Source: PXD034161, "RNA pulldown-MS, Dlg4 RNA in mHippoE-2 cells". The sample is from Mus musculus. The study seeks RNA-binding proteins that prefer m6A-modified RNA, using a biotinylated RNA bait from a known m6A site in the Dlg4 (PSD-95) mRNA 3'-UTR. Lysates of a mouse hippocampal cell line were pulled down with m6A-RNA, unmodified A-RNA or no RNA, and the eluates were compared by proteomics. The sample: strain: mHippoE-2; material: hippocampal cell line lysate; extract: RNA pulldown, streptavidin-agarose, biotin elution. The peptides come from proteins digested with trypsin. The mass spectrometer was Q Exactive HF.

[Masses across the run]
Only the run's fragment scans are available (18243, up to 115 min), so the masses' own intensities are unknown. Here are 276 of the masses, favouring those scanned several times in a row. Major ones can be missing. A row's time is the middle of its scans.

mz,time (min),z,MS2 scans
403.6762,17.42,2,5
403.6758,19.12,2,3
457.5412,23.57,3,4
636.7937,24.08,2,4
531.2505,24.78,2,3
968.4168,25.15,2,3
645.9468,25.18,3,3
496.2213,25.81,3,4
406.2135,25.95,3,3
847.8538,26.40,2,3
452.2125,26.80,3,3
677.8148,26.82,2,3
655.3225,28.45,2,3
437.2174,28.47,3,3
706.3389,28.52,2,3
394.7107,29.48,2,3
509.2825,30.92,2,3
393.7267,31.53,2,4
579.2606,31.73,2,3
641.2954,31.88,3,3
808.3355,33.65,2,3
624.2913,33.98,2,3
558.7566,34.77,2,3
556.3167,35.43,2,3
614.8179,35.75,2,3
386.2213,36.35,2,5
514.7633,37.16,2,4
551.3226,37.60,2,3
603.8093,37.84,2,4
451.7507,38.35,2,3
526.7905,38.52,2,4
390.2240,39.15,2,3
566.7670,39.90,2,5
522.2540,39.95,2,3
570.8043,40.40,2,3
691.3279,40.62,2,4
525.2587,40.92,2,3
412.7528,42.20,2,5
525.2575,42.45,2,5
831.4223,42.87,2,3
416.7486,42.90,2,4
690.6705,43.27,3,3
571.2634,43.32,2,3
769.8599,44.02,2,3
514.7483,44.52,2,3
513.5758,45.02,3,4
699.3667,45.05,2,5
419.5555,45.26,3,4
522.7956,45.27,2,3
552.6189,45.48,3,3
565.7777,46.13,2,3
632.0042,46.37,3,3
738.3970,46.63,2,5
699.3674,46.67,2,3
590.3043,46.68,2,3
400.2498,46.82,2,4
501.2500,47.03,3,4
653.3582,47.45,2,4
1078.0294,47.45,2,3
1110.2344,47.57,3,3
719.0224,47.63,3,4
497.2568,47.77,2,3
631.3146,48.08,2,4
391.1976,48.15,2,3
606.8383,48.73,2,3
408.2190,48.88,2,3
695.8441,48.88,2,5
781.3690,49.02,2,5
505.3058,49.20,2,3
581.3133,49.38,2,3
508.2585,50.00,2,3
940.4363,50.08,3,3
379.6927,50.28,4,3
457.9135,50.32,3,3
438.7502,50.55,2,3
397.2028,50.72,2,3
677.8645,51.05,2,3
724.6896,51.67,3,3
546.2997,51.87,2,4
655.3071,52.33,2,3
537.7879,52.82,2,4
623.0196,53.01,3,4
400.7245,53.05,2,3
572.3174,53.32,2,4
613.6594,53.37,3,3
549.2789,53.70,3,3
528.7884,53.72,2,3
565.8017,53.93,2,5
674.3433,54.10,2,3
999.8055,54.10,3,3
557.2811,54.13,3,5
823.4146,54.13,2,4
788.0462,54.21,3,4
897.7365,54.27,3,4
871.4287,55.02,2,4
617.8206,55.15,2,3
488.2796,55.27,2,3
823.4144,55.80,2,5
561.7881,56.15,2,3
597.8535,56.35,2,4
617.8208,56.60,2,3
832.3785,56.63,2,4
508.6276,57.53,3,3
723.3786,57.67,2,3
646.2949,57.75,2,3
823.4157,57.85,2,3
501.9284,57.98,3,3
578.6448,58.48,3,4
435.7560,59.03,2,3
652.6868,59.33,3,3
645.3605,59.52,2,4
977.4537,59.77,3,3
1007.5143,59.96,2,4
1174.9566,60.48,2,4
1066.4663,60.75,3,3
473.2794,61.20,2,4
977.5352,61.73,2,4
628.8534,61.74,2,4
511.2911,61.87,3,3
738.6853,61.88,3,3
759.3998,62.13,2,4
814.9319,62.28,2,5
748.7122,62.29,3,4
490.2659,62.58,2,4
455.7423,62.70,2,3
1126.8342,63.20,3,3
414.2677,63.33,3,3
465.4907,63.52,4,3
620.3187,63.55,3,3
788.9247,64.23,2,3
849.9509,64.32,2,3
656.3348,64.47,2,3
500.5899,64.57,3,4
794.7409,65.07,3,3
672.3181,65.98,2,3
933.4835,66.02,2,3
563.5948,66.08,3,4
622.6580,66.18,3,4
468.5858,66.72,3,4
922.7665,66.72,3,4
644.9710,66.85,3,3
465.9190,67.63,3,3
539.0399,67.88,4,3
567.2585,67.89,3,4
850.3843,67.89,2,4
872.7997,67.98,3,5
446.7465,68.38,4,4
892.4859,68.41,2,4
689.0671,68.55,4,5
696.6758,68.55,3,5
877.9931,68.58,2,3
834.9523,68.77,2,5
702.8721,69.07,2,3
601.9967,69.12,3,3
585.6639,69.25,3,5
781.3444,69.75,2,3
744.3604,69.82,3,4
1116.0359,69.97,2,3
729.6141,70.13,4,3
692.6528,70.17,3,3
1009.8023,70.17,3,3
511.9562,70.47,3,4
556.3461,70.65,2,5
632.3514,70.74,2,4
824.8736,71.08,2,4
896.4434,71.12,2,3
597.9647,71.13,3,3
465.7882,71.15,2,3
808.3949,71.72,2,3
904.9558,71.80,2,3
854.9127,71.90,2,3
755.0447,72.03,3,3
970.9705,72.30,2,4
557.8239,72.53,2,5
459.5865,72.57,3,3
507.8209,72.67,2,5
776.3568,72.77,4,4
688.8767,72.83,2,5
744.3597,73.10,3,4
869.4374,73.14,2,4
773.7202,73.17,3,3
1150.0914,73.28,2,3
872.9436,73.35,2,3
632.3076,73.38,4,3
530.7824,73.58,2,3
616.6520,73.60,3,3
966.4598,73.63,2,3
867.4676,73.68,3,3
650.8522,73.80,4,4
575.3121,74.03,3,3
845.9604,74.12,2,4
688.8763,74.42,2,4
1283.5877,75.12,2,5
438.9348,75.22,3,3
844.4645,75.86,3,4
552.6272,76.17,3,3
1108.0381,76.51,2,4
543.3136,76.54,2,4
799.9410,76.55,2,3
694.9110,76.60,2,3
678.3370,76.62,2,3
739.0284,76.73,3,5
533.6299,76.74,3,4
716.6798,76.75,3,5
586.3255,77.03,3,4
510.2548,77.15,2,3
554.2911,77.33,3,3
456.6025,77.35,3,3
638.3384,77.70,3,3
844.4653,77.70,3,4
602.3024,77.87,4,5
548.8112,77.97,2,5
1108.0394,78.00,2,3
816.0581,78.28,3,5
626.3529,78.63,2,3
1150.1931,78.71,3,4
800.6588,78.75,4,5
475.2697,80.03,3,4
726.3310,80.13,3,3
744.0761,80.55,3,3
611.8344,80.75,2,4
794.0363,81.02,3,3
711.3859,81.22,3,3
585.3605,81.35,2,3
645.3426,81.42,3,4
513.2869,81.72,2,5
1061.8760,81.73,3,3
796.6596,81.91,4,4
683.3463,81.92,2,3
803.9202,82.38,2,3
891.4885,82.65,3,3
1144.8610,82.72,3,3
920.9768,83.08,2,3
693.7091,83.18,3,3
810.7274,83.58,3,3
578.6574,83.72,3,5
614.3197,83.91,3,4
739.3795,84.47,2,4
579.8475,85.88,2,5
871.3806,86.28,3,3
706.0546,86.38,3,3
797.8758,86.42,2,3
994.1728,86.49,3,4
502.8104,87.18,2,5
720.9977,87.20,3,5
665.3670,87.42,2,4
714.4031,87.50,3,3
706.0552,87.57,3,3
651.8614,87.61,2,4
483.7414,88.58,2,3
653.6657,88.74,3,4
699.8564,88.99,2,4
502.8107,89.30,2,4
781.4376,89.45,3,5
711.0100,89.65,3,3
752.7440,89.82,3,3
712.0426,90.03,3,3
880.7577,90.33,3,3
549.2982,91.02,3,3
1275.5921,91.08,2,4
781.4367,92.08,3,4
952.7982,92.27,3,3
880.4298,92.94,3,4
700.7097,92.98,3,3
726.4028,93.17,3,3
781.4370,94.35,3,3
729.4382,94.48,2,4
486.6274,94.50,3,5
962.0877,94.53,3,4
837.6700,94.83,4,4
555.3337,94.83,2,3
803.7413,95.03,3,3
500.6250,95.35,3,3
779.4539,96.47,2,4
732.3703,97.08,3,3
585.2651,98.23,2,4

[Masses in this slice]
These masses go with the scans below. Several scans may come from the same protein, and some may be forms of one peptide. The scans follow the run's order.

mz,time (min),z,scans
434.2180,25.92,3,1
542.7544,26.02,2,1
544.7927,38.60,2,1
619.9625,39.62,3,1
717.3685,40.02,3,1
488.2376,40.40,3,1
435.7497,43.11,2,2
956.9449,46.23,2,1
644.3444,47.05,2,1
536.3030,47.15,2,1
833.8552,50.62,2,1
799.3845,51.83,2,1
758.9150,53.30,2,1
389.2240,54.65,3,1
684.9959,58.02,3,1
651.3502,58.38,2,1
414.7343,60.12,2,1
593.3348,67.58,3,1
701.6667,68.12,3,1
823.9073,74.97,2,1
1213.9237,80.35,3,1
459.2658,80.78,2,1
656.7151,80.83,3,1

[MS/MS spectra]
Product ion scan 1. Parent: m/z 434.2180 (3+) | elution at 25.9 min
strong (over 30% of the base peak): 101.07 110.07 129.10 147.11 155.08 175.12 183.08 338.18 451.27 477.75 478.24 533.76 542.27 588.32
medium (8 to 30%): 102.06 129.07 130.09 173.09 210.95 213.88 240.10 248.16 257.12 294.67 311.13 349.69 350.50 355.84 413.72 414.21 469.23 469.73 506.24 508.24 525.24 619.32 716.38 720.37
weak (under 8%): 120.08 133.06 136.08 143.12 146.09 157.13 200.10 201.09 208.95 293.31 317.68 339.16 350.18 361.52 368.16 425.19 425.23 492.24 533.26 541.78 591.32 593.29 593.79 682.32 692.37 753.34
Fragment annotation: 175.12 is y1 | 338.18 is y2 | 451.27 is y3 | 588.32 is y4 | 294.67 is y4(2+) | 716.38 is y5 | 201.09 is b2 | 350.18 is y5-NH3(2+) | 414.21 is y6-NH3(2+) | 478.24 is y7-NH3(2+) | 542.27 is y8-NH3(2+) | 183.08 is b2-H2O | 311.13 is b3-H2O | 102.06 is a1 | 173.09 is a2 | 200.10 is AQ internal | 257.12 is QQ internal | 101.07 is imm(Q) | 110.07 is imm(H) | 136.08 is imm(Y)
Candidate: EAQQQQHLYR
Estimated probability: 0.99
From: Histone lysine acetyltransferase CREBBP (Crebbp, P45481)

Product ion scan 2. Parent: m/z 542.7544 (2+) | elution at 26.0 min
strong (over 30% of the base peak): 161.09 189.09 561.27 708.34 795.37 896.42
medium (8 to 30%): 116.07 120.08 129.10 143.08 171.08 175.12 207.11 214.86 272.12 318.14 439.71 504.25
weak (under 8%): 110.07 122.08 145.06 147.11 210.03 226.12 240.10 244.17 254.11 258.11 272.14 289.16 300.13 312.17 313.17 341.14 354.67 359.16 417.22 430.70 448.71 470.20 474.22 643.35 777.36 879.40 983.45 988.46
Fragment annotation: 175.12 is y1 | 289.16 is y2 | 417.22 is y3 | 504.25 is y4 | 561.27 is y5 | 708.34 is y6 | 354.67 is y6(2+) | 795.37 is y7 | 896.42 is y8 | 448.71 is y8(2+) | 983.45 is y9 | 189.09 is b2 | 272.14 is y2-NH3 | 777.36 is y7-H2O | 879.40 is y8-NH3 | 439.71 is y8-H2O(2+) | 171.08 is b2-H2O | 272.12 is b3-H2O | 359.16 is b4-H2O | 161.09 is a2 | 145.06 is GS internal | 120.08 is imm(F)
Candidate: TSTSFGSQNR
Estimated probability: 0.99
From: Protein Smaug homolog 1 (Samd4a, Q8CBY1)

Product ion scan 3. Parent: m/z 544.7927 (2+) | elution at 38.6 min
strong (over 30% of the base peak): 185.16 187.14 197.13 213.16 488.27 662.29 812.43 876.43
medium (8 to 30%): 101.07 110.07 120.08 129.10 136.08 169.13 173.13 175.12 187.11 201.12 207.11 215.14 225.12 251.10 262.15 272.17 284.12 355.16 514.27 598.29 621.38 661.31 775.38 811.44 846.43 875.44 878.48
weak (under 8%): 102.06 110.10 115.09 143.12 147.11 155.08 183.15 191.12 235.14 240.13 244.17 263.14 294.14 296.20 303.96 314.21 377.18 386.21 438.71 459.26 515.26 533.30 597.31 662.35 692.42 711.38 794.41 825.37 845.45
Fragment annotation: 175.12 is y1 | 272.17 is y2 | 386.21 is y3 | 515.26 is y4 | 662.29 is y5 | 775.38 is y6 | 876.43 is y7 | 438.71 is y7(2+) | 213.16 is b2 | 314.21 is b3 | 598.29 is y5-CH4SO | 711.38 is y6-CH4SO | 812.43 is y7-CH4SO | 296.20 is b3-H2O | 185.16 is a2
Candidate: VITIM(ox)Q(deam)NPR
Estimated probability: 0.90
Alternatives: VITIM(ox)QN(deam)PR (confidence 0.10)
Too few site-determining ions to place the modification firmly.
From: Small ribosomal subunit protein uS13 (Rps18, P62270)

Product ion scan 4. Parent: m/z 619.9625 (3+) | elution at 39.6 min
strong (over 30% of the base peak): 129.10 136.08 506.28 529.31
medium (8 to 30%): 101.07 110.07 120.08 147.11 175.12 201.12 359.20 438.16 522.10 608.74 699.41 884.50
Fragment annotation: 175.12 is y1 | 359.20 is y3 | 529.31 is y5 | 699.41 is y7 | 884.50 is y9 | 438.16 is b7(2+) | 608.74 is b11(2+) | 101.07 is imm(Q) | 110.07 is imm(H)
Candidate: NM(ox)M(ox)NHSQVGQGIGIPSR
Estimated probability: 0.90
From: CCR4-NOT transcription complex subunit 2 (Cnot2, Q8C5L3)

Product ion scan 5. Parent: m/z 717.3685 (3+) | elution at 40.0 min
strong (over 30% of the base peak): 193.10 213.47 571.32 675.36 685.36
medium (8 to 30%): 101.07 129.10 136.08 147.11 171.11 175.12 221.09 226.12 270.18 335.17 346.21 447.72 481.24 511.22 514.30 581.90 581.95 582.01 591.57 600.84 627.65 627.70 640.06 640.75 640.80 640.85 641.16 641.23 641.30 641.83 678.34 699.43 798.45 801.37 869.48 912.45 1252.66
Fragment annotation: 147.11 is y1 | 346.21 is y3 | 571.32 is y5 | 685.36 is y6 | 798.45 is y7 | 869.48 is y8 | 1252.66 is y12 | 675.36 is y13(2+) | 801.37 is b9 | 129.10 is y1-H2O | 101.07 is a1 | 481.24 is PPASQ internal
Candidate: QAASTSGPTPPASQALNPQAQK
Estimated probability: 0.90
From: Histone lysine acetyltransferase CREBBP (Crebbp, P45481)

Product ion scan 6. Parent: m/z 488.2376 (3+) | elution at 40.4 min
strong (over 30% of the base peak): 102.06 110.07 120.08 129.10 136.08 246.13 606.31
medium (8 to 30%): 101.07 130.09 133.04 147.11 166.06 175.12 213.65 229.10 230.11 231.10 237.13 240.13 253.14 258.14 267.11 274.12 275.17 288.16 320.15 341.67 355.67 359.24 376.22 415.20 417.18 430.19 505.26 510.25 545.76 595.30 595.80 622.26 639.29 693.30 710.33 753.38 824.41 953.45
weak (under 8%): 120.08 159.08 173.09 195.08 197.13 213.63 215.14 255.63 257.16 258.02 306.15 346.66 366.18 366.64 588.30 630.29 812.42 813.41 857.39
Fragment annotation: 147.11 is y1 | 275.17 is y2 | 376.22 is y3 | 505.26 is y4 | 606.31 is y5 | 753.38 is y6 | 824.41 is y7 | 953.45 is y8 | 545.76 is y9(2+) | 595.30 is y10(2+) | 274.12 is b2 | 510.25 is b4 | 255.63 is b4(2+) | 639.29 is b5 | 320.15 is b5(2+) | 710.33 is b6 | 355.67 is b6(2+) | 857.39 is b7 | 129.10 is y1-H2O | 130.09 is y1-NH3 | 257.16 is y2-H2O | 258.14 is y2-NH3 | 588.30 is y5-H2O | 346.66 is b6-H2O(2+) | 133.04 is a1 | 246.13 is a2 | 230.11 is TQ internal | 231.10 is TE internal | 237.13 is VH internal | 267.11 is HE internal | 366.18 is VHE internal | 101.07 is imm(Q) | 102.06 is imm(E) | 110.07 is imm(H) | 120.08 is imm(F) | 595.80 is y10(2+) isotope
Candidate: C(cam)LVHEAFTETQK
Estimated probability: 0.99
From: Protein Smaug homolog 1 (Samd4a, Q8CBY1)

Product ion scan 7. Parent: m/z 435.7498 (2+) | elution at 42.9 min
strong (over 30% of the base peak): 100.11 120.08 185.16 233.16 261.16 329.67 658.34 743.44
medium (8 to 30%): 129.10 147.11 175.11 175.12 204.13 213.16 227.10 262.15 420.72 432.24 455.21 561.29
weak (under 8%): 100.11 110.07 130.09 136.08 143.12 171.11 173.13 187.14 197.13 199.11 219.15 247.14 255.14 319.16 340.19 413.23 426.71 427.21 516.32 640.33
Fragment annotation: 147.11 is y1 | 561.29 is y5 | 658.34 is y6 | 329.67 is y6(2+) | 213.16 is b2 | 129.10 is y1-H2O | 130.09 is y1-NH3 | 640.33 is y6-H2O | 185.16 is a2
Candidate: VLPPSTEK
Estimated probability: 0.60
From: RIKEN cDNA 2900026A02 gene (2900026A02Rik, A0A1B0GR85), if the peptide is right

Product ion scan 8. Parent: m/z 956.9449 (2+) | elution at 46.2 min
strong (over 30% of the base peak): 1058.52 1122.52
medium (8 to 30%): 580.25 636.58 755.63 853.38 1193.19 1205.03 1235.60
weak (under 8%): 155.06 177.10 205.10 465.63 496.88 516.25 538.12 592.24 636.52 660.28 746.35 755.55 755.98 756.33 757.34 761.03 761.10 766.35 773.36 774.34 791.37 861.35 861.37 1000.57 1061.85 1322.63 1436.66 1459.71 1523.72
Fragment annotation: 580.25 is y6 | 766.35 is y8 | 853.38 is y9 | 1122.52 is y12 | 1235.60 is y13 | 1322.63 is y14 | 1523.72 is y16 | 205.10 is b2 | 791.37 is b8 | 516.25 is y6-CH4SO | 1058.52 is y12-CH4SO | 1459.71 is y16-CH4SO | 660.28 is b7-H2O | 773.36 is b8-H2O | 774.34 is b8-NH3 | 177.10 is a2
Candidate: GFGQSNSLPTASSVGSGM(ox)GR
Estimated probability: 0.90
From: Protein Smaug homolog 1 (Samd4a, Q8CBY1)

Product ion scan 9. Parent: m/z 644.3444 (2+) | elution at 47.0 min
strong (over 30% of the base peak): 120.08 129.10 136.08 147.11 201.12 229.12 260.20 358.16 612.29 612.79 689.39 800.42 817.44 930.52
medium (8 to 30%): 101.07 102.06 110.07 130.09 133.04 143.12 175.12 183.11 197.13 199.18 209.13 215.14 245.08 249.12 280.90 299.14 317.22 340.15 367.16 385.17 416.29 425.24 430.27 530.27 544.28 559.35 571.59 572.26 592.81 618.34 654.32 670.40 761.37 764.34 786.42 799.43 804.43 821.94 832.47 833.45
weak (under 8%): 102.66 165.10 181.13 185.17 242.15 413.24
Fragment annotation: 147.11 is y1 | 317.22 is y3 | 416.29 is y4 | 618.34 is y6 | 689.39 is y7 | 817.44 is y8 | 930.52 is y9 | 229.12 is b2 | 358.16 is b3 | 129.10 is y1-H2O | 130.09 is y1-NH3 | 799.43 is y8-H2O | 800.42 is y8-NH3 | 340.15 is b3-H2O | 201.12 is a2 | 101.07 is imm(Q) | 102.06 is imm(E)
Candidate: LDELQASDVAVK
Estimated probability: 0.99
From: Nucleoprotein TPR (Tpr, F6ZDS4)

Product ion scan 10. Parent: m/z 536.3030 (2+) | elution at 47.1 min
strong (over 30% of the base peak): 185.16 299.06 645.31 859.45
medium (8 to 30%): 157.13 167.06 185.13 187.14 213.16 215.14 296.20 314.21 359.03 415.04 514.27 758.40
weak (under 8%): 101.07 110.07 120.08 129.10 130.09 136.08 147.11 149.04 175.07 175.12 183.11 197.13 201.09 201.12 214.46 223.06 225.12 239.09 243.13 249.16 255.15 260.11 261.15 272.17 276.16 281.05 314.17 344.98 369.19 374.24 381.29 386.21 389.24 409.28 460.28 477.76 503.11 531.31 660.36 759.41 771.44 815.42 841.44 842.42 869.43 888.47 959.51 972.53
Against scan 3, the neutral mass is about 16.98 Da lighter. The peaks in common include that scan's b2, b3, y1, y2 and y3. Moved by the same mass: scan 3's y5 to 645.31, y6 to 758.40, y7 to 859.45.
Fragment annotation: 175.12 is y1 | 272.17 is y2 | 386.21 is y3 | 514.27 is y4 | 645.31 is y5 | 758.40 is y6 | 859.45 is y7 | 972.53 is y8 | 213.16 is b2 | 314.21 is b3 | 255.15 is y2-NH3 | 369.19 is y3-NH3 | 841.44 is y7-H2O | 842.42 is y7-NH3 | 477.76 is y8-H2O(2+) | 296.20 is b3-H2O | 409.28 is b4-H2O | 185.16 is a2 | 187.14 is IT-CO internal | 197.13 is IT-H2O internal | 215.14 is IT internal | 260.11 is MQ internal | 101.07 is imm(Q)
Candidate: VITIMQNPR
Estimated probability: 0.99
From: Small ribosomal subunit protein uS13 (Rps18, P62270)
Probable co-eluting peptide: LAEVEAALEK, charge 2, m/z 536.80; its peaks: 147.11 is y1 | 185.13 is b2 | 276.16 is y2 | 314.17 is b3 | 389.24 is y3 | 460.28 is y4 | 531.31 is y5 | 660.36 is y6 | 888.47 is y8 | 959.51 is y9

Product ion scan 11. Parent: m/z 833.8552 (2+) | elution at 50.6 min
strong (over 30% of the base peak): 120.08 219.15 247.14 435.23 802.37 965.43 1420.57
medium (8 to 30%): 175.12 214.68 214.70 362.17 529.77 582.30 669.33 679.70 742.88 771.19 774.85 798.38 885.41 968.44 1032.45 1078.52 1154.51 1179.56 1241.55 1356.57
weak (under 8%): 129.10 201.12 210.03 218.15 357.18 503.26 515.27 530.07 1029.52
Fragment annotation: 175.12 is y1 | 435.23 is y3 | 582.30 is y4 | 669.33 is y5 | 798.38 is y6 | 885.41 is y7 | 1032.45 is y8 | 1420.57 is y12 | 247.14 is b2 | 362.17 is b3 | 968.44 is y8-CH4SO | 1154.51 is y10-CH4SO | 1241.55 is y11-CH4SO | 1356.57 is y12-CH4SO | 219.15 is a2 | 120.08 is imm(F)
Candidate: FVDSGEM(ox)SESFPYR
Estimated probability: 0.99
From: Histone lysine acetyltransferase CREBBP (Crebbp, P45481)
Probable co-eluting peptide: VTSSITIYPSDSSGPR, charge 2, m/z 833.92; its peaks: 201.12 is b2 | 503.26 is y5 | 802.37 is y8 | 965.43 is y9 | 1078.52 is y10 | 1179.56 is y11

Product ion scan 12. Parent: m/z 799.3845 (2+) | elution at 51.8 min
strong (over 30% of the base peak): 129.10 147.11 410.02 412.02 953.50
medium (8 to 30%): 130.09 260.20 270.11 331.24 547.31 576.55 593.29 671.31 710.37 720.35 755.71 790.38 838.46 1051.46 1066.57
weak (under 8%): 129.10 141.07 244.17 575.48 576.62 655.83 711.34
Fragment annotation: 147.11 is y1 | 260.20 is y2 | 331.24 is y3 | 547.31 is y5 | 710.37 is y6 | 838.46 is y7 | 953.50 is y8 | 1066.57 is y9 | 655.83 is y11(2+) | 720.35 is y12(2+) | 1051.46 is b9 | 129.10 is y1-H2O | 130.09 is y1-NH3 | 711.34 is y12-H2O(2+) | 141.07 is b2-H2O | 270.11 is b3-H2O | 790.38 is precursor-H2O(2+)
Candidate: GTEDELDKYSEALK
Estimated probability: 0.99
From: Tropomyosin alpha-1 chain (Tpm1, P58771) (or a close relative)

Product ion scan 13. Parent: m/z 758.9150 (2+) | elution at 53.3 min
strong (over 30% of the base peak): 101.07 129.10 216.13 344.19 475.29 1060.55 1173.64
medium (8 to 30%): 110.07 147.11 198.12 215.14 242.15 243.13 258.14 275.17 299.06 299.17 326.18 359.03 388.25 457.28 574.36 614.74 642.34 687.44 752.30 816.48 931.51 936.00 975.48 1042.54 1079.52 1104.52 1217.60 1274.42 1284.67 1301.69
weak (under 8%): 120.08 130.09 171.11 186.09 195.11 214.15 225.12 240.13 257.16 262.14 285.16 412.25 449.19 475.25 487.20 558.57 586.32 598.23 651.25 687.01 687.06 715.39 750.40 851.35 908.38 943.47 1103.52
Fragment annotation: 147.11 is y1 | 275.17 is y2 | 388.25 is y3 | 475.29 is y4 | 574.36 is y5 | 687.44 is y6 | 816.48 is y7 | 931.51 is y8 | 1060.55 is y9 | 1173.64 is y10 | 1301.69 is y11 | 715.39 is y12(2+) | 216.13 is b2 | 344.19 is b3 | 457.28 is b4 | 586.32 is b5 | 943.47 is b8 | 1042.54 is b9 | 129.10 is y1-H2O | 130.09 is y1-NH3 | 257.16 is y2-H2O | 258.14 is y2-NH3 | 1284.67 is y11-NH3 | 642.34 is y11-H2O(2+) | 198.12 is b2-H2O | 326.18 is b3-H2O | 750.40 is precursor-NH3(2+) | 214.15 is QL-CO internal | 215.14 is LE-CO internal | 225.12 is LE-H2O internal | 242.15 is QL internal | 243.13 is LE internal | 487.20 is LEDE internal | 101.07 is imm(Q)
Candidate: SKQLEDELVSLQK
Estimated probability: 0.99
From: Tropomyosin alpha-1 chain (Tpm1, P58771)
Probable co-eluting peptide: IGQLEEQLEQEAK, charge 2, m/z 757.89; its peaks: 171.11 is b2 | 299.17 is b3 | 412.25 is b4 | 475.25 is y4 | 1103.52 is y9

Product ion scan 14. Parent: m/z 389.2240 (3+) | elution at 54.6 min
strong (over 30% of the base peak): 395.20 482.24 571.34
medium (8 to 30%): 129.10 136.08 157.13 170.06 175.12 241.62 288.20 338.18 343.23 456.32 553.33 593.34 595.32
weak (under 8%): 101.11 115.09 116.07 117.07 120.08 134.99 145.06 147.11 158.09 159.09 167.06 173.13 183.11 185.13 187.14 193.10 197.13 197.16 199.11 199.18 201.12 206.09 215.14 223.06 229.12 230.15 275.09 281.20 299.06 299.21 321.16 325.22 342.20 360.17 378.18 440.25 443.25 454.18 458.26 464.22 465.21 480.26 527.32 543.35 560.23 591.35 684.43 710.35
Fragment annotation: 175.12 is y1 | 338.18 is y2 | 395.20 is y3 | 482.24 is y4 | 241.62 is y4(2+) | 595.32 is y5 | 710.35 is y6 | 230.15 is b2 | 343.23 is b3 | 456.32 is b4 | 571.34 is b5 | 684.43 is b6 | 158.09 is y1-NH3 | 321.16 is y2-NH3 | 378.18 is y3-NH3 | 464.22 is y4-H2O | 465.21 is y4-NH3 | 325.22 is b3-H2O | 553.33 is b5-H2O | 101.11 is a1 | 543.35 is a5 | 117.07 is SG-CO internal | 145.06 is SG internal | 173.13 is IS-CO internal | 183.11 is IS-H2O internal | 187.14 is TL-CO internal | 197.13 is TL-H2O internal | 201.12 is IS internal | 215.14 is TL internal | 229.12 is LD internal | 342.20 is LLD internal | 443.25 is TLLD internal | 136.08 is imm(Y)
Candidate: KTLLDISGYR
Estimated probability: 0.99
From: Protein Smaug homolog 1 (Samd4a, Q8CBY1)

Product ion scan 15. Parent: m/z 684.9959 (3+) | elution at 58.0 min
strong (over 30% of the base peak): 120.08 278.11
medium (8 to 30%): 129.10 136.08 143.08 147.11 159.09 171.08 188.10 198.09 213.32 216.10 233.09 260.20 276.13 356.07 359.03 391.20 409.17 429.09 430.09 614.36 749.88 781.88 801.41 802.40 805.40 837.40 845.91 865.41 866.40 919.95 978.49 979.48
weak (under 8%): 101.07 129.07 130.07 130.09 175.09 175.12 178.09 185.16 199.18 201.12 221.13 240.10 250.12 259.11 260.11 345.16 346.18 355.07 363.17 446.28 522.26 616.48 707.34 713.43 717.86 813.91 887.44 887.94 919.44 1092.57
Fragment annotation: 147.11 is y1 | 260.20 is y2 | 446.28 is y3 | 614.36 is y5 | 713.43 is y6 | 781.88 is y14(2+) | 845.91 is y15(2+) | 919.44 is y16(2+) | 216.10 is b2 | 363.17 is b3 | 129.10 is y1-H2O | 130.09 is y1-NH3 | 749.88 is y14-CH4SO(2+) | 813.91 is y15-CH4SO(2+) | 837.40 is y15-NH3(2+) | 887.44 is y16-CH4SO(2+) | 198.09 is b2-H2O | 345.16 is b3-H2O | 188.10 is a2 | 101.07 is imm(Q) | 120.08 is imm(F) | 159.09 is imm(W) | 887.94 is y16-CH4SO(2+) isotope | 919.95 is y16(2+) isotope
Candidate: NTFQEEGSGM(ox)KDVPAWLK
Estimated probability: 0.90
From: Protein Smaug homolog 1 (Samd4a, Q8CBY1)

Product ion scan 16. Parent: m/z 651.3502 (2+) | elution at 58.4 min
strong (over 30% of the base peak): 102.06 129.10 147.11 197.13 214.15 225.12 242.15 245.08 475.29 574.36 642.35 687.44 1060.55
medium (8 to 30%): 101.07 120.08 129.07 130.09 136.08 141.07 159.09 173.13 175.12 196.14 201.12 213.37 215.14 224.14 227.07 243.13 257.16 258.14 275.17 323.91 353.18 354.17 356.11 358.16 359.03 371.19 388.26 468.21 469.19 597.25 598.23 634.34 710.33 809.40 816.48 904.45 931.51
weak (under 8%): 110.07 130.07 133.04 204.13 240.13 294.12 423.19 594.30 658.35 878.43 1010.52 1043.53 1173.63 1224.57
Against scan 13, this peptide measures about 215.13 Da lighter. Recurring here: that scan's y3, y4, y5, y6, y7, y8, y9 and y10. Shifted by that mass: that scan's b4 to 242.15 (b2 here), b5 to 371.19 (b3 here).
Fragment annotation: 147.11 is y1 | 275.17 is y2 | 388.26 is y3 | 475.29 is y4 | 574.36 is y5 | 687.44 is y6 | 816.48 is y7 | 931.51 is y8 | 1060.55 is y9 | 1173.63 is y10 | 242.15 is b2 | 371.19 is b3 | 129.10 is y1-H2O | 130.09 is y1-NH3 | 257.16 is y2-H2O | 258.14 is y2-NH3 | 1043.53 is y9-NH3 | 224.14 is b2-H2O | 225.12 is b2-NH3 | 353.18 is b3-H2O | 354.17 is b3-NH3 | 468.21 is b4-H2O | 469.19 is b4-NH3 | 597.25 is b5-H2O | 598.23 is b5-NH3 | 710.33 is b6-H2O | 809.40 is b7-H2O | 101.07 is a1 | 214.15 is a2 | 642.35 is precursor-H2O(2+) | 173.13 is SL-CO internal | 201.12 is SL internal | 215.14 is LE-CO internal | 227.07 is ED-H2O internal | 243.13 is LE internal | 245.08 is ED internal | 358.16 is LED internal | 102.06 is imm(E)
Candidate: QLEDELVSLQK
Estimated probability: 0.99
From: Tropomyosin alpha-1 chain (Tpm1, P58771)

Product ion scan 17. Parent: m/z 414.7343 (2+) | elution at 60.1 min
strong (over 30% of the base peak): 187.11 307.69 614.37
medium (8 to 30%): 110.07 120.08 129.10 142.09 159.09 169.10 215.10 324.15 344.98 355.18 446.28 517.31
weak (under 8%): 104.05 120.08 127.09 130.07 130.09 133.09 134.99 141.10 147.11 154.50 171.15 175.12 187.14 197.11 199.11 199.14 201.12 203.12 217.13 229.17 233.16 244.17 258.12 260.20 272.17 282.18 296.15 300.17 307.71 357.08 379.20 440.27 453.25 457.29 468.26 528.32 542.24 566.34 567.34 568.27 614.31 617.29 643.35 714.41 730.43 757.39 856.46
Relative to scan 15, the neutral mass is about 1224.51 Da lighter. Recurring here: that scan's y1, y2, y3 and y5.
Fragment annotation: 147.11 is y1 | 260.20 is y2 | 446.28 is y3 | 517.31 is y4 | 614.37 is y5 | 307.69 is y5(2+) | 215.10 is b2 | 129.10 is y1-H2O | 130.09 is y1-NH3 | 187.11 is a2 | 141.10 is PA-CO internal | 169.10 is PA internal | 258.12 is AW internal | 272.17 is WL-CO internal | 300.17 is WL internal | 355.18 is PAW internal | 468.26 is PAWL internal | 159.09 is imm(W)
Candidate: DVPAWLK
Estimated probability: 0.99
From: Protein Smaug homolog 1 (Samd4a, Q8CBY1)

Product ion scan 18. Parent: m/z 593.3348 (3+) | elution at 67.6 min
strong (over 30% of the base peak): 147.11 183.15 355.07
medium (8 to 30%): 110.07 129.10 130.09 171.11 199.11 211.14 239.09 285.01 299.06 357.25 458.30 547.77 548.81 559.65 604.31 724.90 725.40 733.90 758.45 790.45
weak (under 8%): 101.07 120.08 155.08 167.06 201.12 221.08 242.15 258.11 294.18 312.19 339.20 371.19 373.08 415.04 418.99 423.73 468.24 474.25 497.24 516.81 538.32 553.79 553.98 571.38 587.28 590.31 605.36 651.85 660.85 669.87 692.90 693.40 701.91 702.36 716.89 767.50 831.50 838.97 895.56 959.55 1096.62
Fragment annotation: 147.11 is y1 | 357.25 is y3 | 458.30 is y4 | 571.38 is y5 | 831.50 is y7 | 959.55 is y8 | 1096.62 is y9 | 548.81 is y9(2+) | 605.36 is y10(2+) | 669.87 is y11(2+) | 733.90 is y12(2+) | 790.45 is y13(2+) | 838.97 is y14(2+) | 559.65 is y14(3+) | 199.11 is b2 | 312.19 is b3 | 474.25 is b8(2+) | 547.77 is b9(2+) | 604.31 is b10(2+) | 660.85 is b11(2+) | 129.10 is y1-H2O | 130.09 is y1-NH3 | 767.50 is y7-CH4SO | 895.56 is y8-CH4SO | 516.81 is y9-CH4SO(2+) | 701.91 is y12-CH4SO(2+) | 724.90 is y12-H2O(2+) | 725.40 is y12-NH3(2+) | 758.45 is y13-CH4SO(2+) | 294.18 is b3-H2O | 651.85 is b11-H2O(2+) | 702.36 is b12-H2O(2+) | 171.11 is a2 | 183.15 is PL-CO internal | 211.14 is PL internal | 242.15 is LQ internal | 258.11 is QE internal | 339.20 is PLQ internal | 371.19 is LQE internal | 468.24 is PLQE internal | 101.07 is imm(Q) | 110.07 is imm(H)
Candidate: TPLQELHQM(ox)ILTPIK
Estimated probability: 0.99
From: Protein Smaug homolog 1 (Samd4a, Q8CBY1)

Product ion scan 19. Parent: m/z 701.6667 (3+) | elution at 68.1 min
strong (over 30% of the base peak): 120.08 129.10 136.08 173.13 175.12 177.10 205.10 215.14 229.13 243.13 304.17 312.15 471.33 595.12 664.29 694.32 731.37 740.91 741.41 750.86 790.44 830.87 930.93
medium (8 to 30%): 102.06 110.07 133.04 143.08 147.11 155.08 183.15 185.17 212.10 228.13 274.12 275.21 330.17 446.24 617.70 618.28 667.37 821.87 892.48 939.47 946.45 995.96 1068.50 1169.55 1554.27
Fragment annotation: 175.12 is y1 | 446.24 is y4 | 618.28 is y6 | 731.37 is y7 | 939.47 is y9 | 1068.50 is y10 | 1169.55 is y11 | 694.32 is y13(2+) | 750.86 is y14(2+) | 830.87 is y15(2+) | 930.93 is y17(2+) | 243.13 is b2 | 330.17 is b3 | 821.87 is y15-H2O(2+) | 312.15 is b3-H2O | 215.14 is a2 | 102.06 is imm(E) | 110.07 is imm(H) | 133.04 is imm(C(cam))
Candidate: LESLC(cam)LSMTEHALGDGVDR
Estimated probability: 0.99
From: Protein Smaug homolog 1 (Samd4a, Q8CBY1)

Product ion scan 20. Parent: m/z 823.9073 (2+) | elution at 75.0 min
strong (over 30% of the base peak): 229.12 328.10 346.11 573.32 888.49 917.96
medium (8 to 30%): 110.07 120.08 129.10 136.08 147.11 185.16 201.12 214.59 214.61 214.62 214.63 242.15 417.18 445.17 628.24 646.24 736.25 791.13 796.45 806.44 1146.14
Fragment annotation: 147.11 is y1 | 573.32 is y5 | 888.49 is y8 | 346.11 is b3 | 445.17 is b4 | 646.24 is b6 | 129.10 is y1-H2O | 328.10 is b3-H2O | 628.24 is b6-H2O | 417.18 is a4 | 201.12 is SL internal | 229.12 is DI internal | 120.08 is imm(F)
Candidate: (pyro)-QSM(ox)VNSLPAFPTDIK
Estimated probability: 0.90
From: Histone lysine acetyltransferase CREBBP (Crebbp, P45481)

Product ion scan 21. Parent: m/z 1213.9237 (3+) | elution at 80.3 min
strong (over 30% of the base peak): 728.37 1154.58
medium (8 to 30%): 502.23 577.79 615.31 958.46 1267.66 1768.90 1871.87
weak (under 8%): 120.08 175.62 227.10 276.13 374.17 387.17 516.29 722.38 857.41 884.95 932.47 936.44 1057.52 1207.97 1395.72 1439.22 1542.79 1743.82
Fragment annotation: 516.29 is y4 | 728.37 is y6 | 857.41 is y7 | 958.46 is y8 | 1057.52 is y9 | 1154.58 is y10 | 577.79 is y10(2+) | 1267.66 is y11 | 1395.72 is y12 | 1542.79 is y13 | 1768.90 is y15 | 884.95 is y15(2+) | 722.38 is b7 | 1743.82 is b15 | 1871.87 is b16 | 936.44 is b16(2+) | 227.10 is PE internal | 276.13 is FQ internal | 374.17 is PEF internal | 502.23 is QPEF internal | 615.31 is PEFQL internal | 120.08 is imm(F)
Candidate: SLPVHTSPQNM(ox)LM(ox)FQQPEFQLPVTEPDINNR
Estimated probability: 0.90
From: Protein Smaug homolog 1 (Samd4a, Q8CBY1)

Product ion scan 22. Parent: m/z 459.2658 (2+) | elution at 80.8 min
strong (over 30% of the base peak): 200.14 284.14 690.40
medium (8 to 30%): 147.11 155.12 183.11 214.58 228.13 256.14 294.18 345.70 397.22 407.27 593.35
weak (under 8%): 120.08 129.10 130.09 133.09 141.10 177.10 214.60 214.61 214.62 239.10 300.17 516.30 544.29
Fragment annotation: 147.11 is y1 | 294.18 is y2 | 407.27 is y3 | 593.35 is y4 | 690.40 is y5 | 345.70 is y5(2+) | 228.13 is b2 | 129.10 is y1-H2O | 130.09 is y1-NH3 | 200.14 is a2 | 256.14 is PW-CO internal | 284.14 is PW internal | 300.17 is WL internal | 397.22 is LPW internal | 544.29 is PWLF internal | 120.08 is imm(F)
Candidate: NLPWLFK
Estimated probability: 0.99
From: Exportin-5 (Xpo5, Q924C1)

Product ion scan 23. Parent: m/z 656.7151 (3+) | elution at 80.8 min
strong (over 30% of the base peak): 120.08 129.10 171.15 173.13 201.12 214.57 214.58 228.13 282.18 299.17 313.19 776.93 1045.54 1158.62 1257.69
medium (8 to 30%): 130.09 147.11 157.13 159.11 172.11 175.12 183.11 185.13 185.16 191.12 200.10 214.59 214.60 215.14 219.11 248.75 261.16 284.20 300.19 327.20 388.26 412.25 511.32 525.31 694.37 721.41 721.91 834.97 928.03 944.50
Fragment annotation: 147.11 is y1 | 388.26 is y3 | 525.31 is y4 | 944.50 is y7 | 1045.54 is y8 | 1158.62 is y9 | 1257.69 is y10 | 721.41 is y12(2+) | 834.97 is y14(2+) | 928.03 is y16(2+) | 201.12 is b2 | 300.19 is b3 | 129.10 is y1-H2O | 130.09 is y1-NH3 | 776.93 is y13-NH3(2+) | 183.11 is b2-H2O | 282.18 is b3-H2O | 173.13 is a2 | 157.13 is AL-CO internal | 172.11 is QA-CO internal | 185.13 is AL internal | 200.10 is QA internal | 215.14 is LT internal | 228.13 is VQ internal | 284.20 is ALV internal | 299.17 is VQA internal | 313.19 is QAL internal | 327.20 is VVQ internal | 412.25 is VQAL internal | 721.91 is y12(2+) isotope
Candidate: ISVVQALVLTQQYHQLK
Estimated probability: 0.99
From: Envelope glycoprotein (env, Q60589)

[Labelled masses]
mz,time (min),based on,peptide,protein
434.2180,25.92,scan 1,EAQQQQHLYR,Crebbp
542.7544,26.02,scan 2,TSTSFGSQNR,Samd4a
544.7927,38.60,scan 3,VITIM(ox)Q(deam)NPR (site uncertain),Rps18
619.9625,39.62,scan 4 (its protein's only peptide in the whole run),NM(ox)M(ox)NHSQVGQGIGIPSR,Cnot2 (rests on one peptide)
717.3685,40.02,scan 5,QAASTSGPTPPASQALNPQAQK,Crebbp
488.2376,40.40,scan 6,C(cam)LVHEAFTETQK,Samd4a
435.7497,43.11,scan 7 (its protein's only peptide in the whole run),VLPPSTEK (uncertain),"RIKEN cDNA 2900026A02 gene (A0A1B0GR85), if the peptide is right (rests on one peptide)"
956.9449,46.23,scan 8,GFGQSNSLPTASSVGSGM(ox)GR,Samd4a
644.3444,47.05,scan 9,LDELQASDVAVK,Tpr
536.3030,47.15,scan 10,VITIMQNPR,Rps18
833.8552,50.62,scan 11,FVDSGEM(ox)SESFPYR,Crebbp
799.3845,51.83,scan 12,GTEDELDKYSEALK,Tpm1 (or a close relative)
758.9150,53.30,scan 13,SKQLEDELVSLQK,Tpm1
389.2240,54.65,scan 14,KTLLDISGYR,Samd4a
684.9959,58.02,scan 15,NTFQEEGSGM(ox)KDVPAWLK,Samd4a
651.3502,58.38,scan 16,QLEDELVSLQK,Tpm1
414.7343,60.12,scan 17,DVPAWLK,Samd4a
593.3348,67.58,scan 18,TPLQELHQM(ox)ILTPIK,Samd4a
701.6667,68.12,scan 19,LESLC(cam)LSMTEHALGDGVDR,Samd4a
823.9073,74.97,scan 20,(pyro)-QSM(ox)VNSLPAFPTDIK,Crebbp
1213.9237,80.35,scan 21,SLPVHTSPQNM(ox)LM(ox)FQQPEFQLPVTEPDINNR,Samd4a
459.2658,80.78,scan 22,NLPWLFK,Xpo5
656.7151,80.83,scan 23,ISVVQALVLTQQYHQLK,env

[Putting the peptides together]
- Scans 1, 5, 11 and 20: 4 peptides of Histone lysine acetyltransferase CREBBP (Crebbp, P45481). These scans cover residues 135-156, 300-314, 1380-1393 and 1966-1975 of its 2441 residues.
- Scans 2, 6, 8, 14, 15, 17, 18, 19 and 21: 9 peptides of Protein Smaug homolog 1 (Samd4a, Q8CBY1). These scans cover residues 154-163, 316-333, 402-416, 521-532, 552-561, 567-586 and 658-707 of its 711 residues.
- Scans 12, 13 and 16: 3 peptides of Tropomyosin alpha-1 chain (Tpm1, P58771). These scans cover residues 36-48 and 52-65 of its 284 residues. 1 of the peptides could also come from a close relative.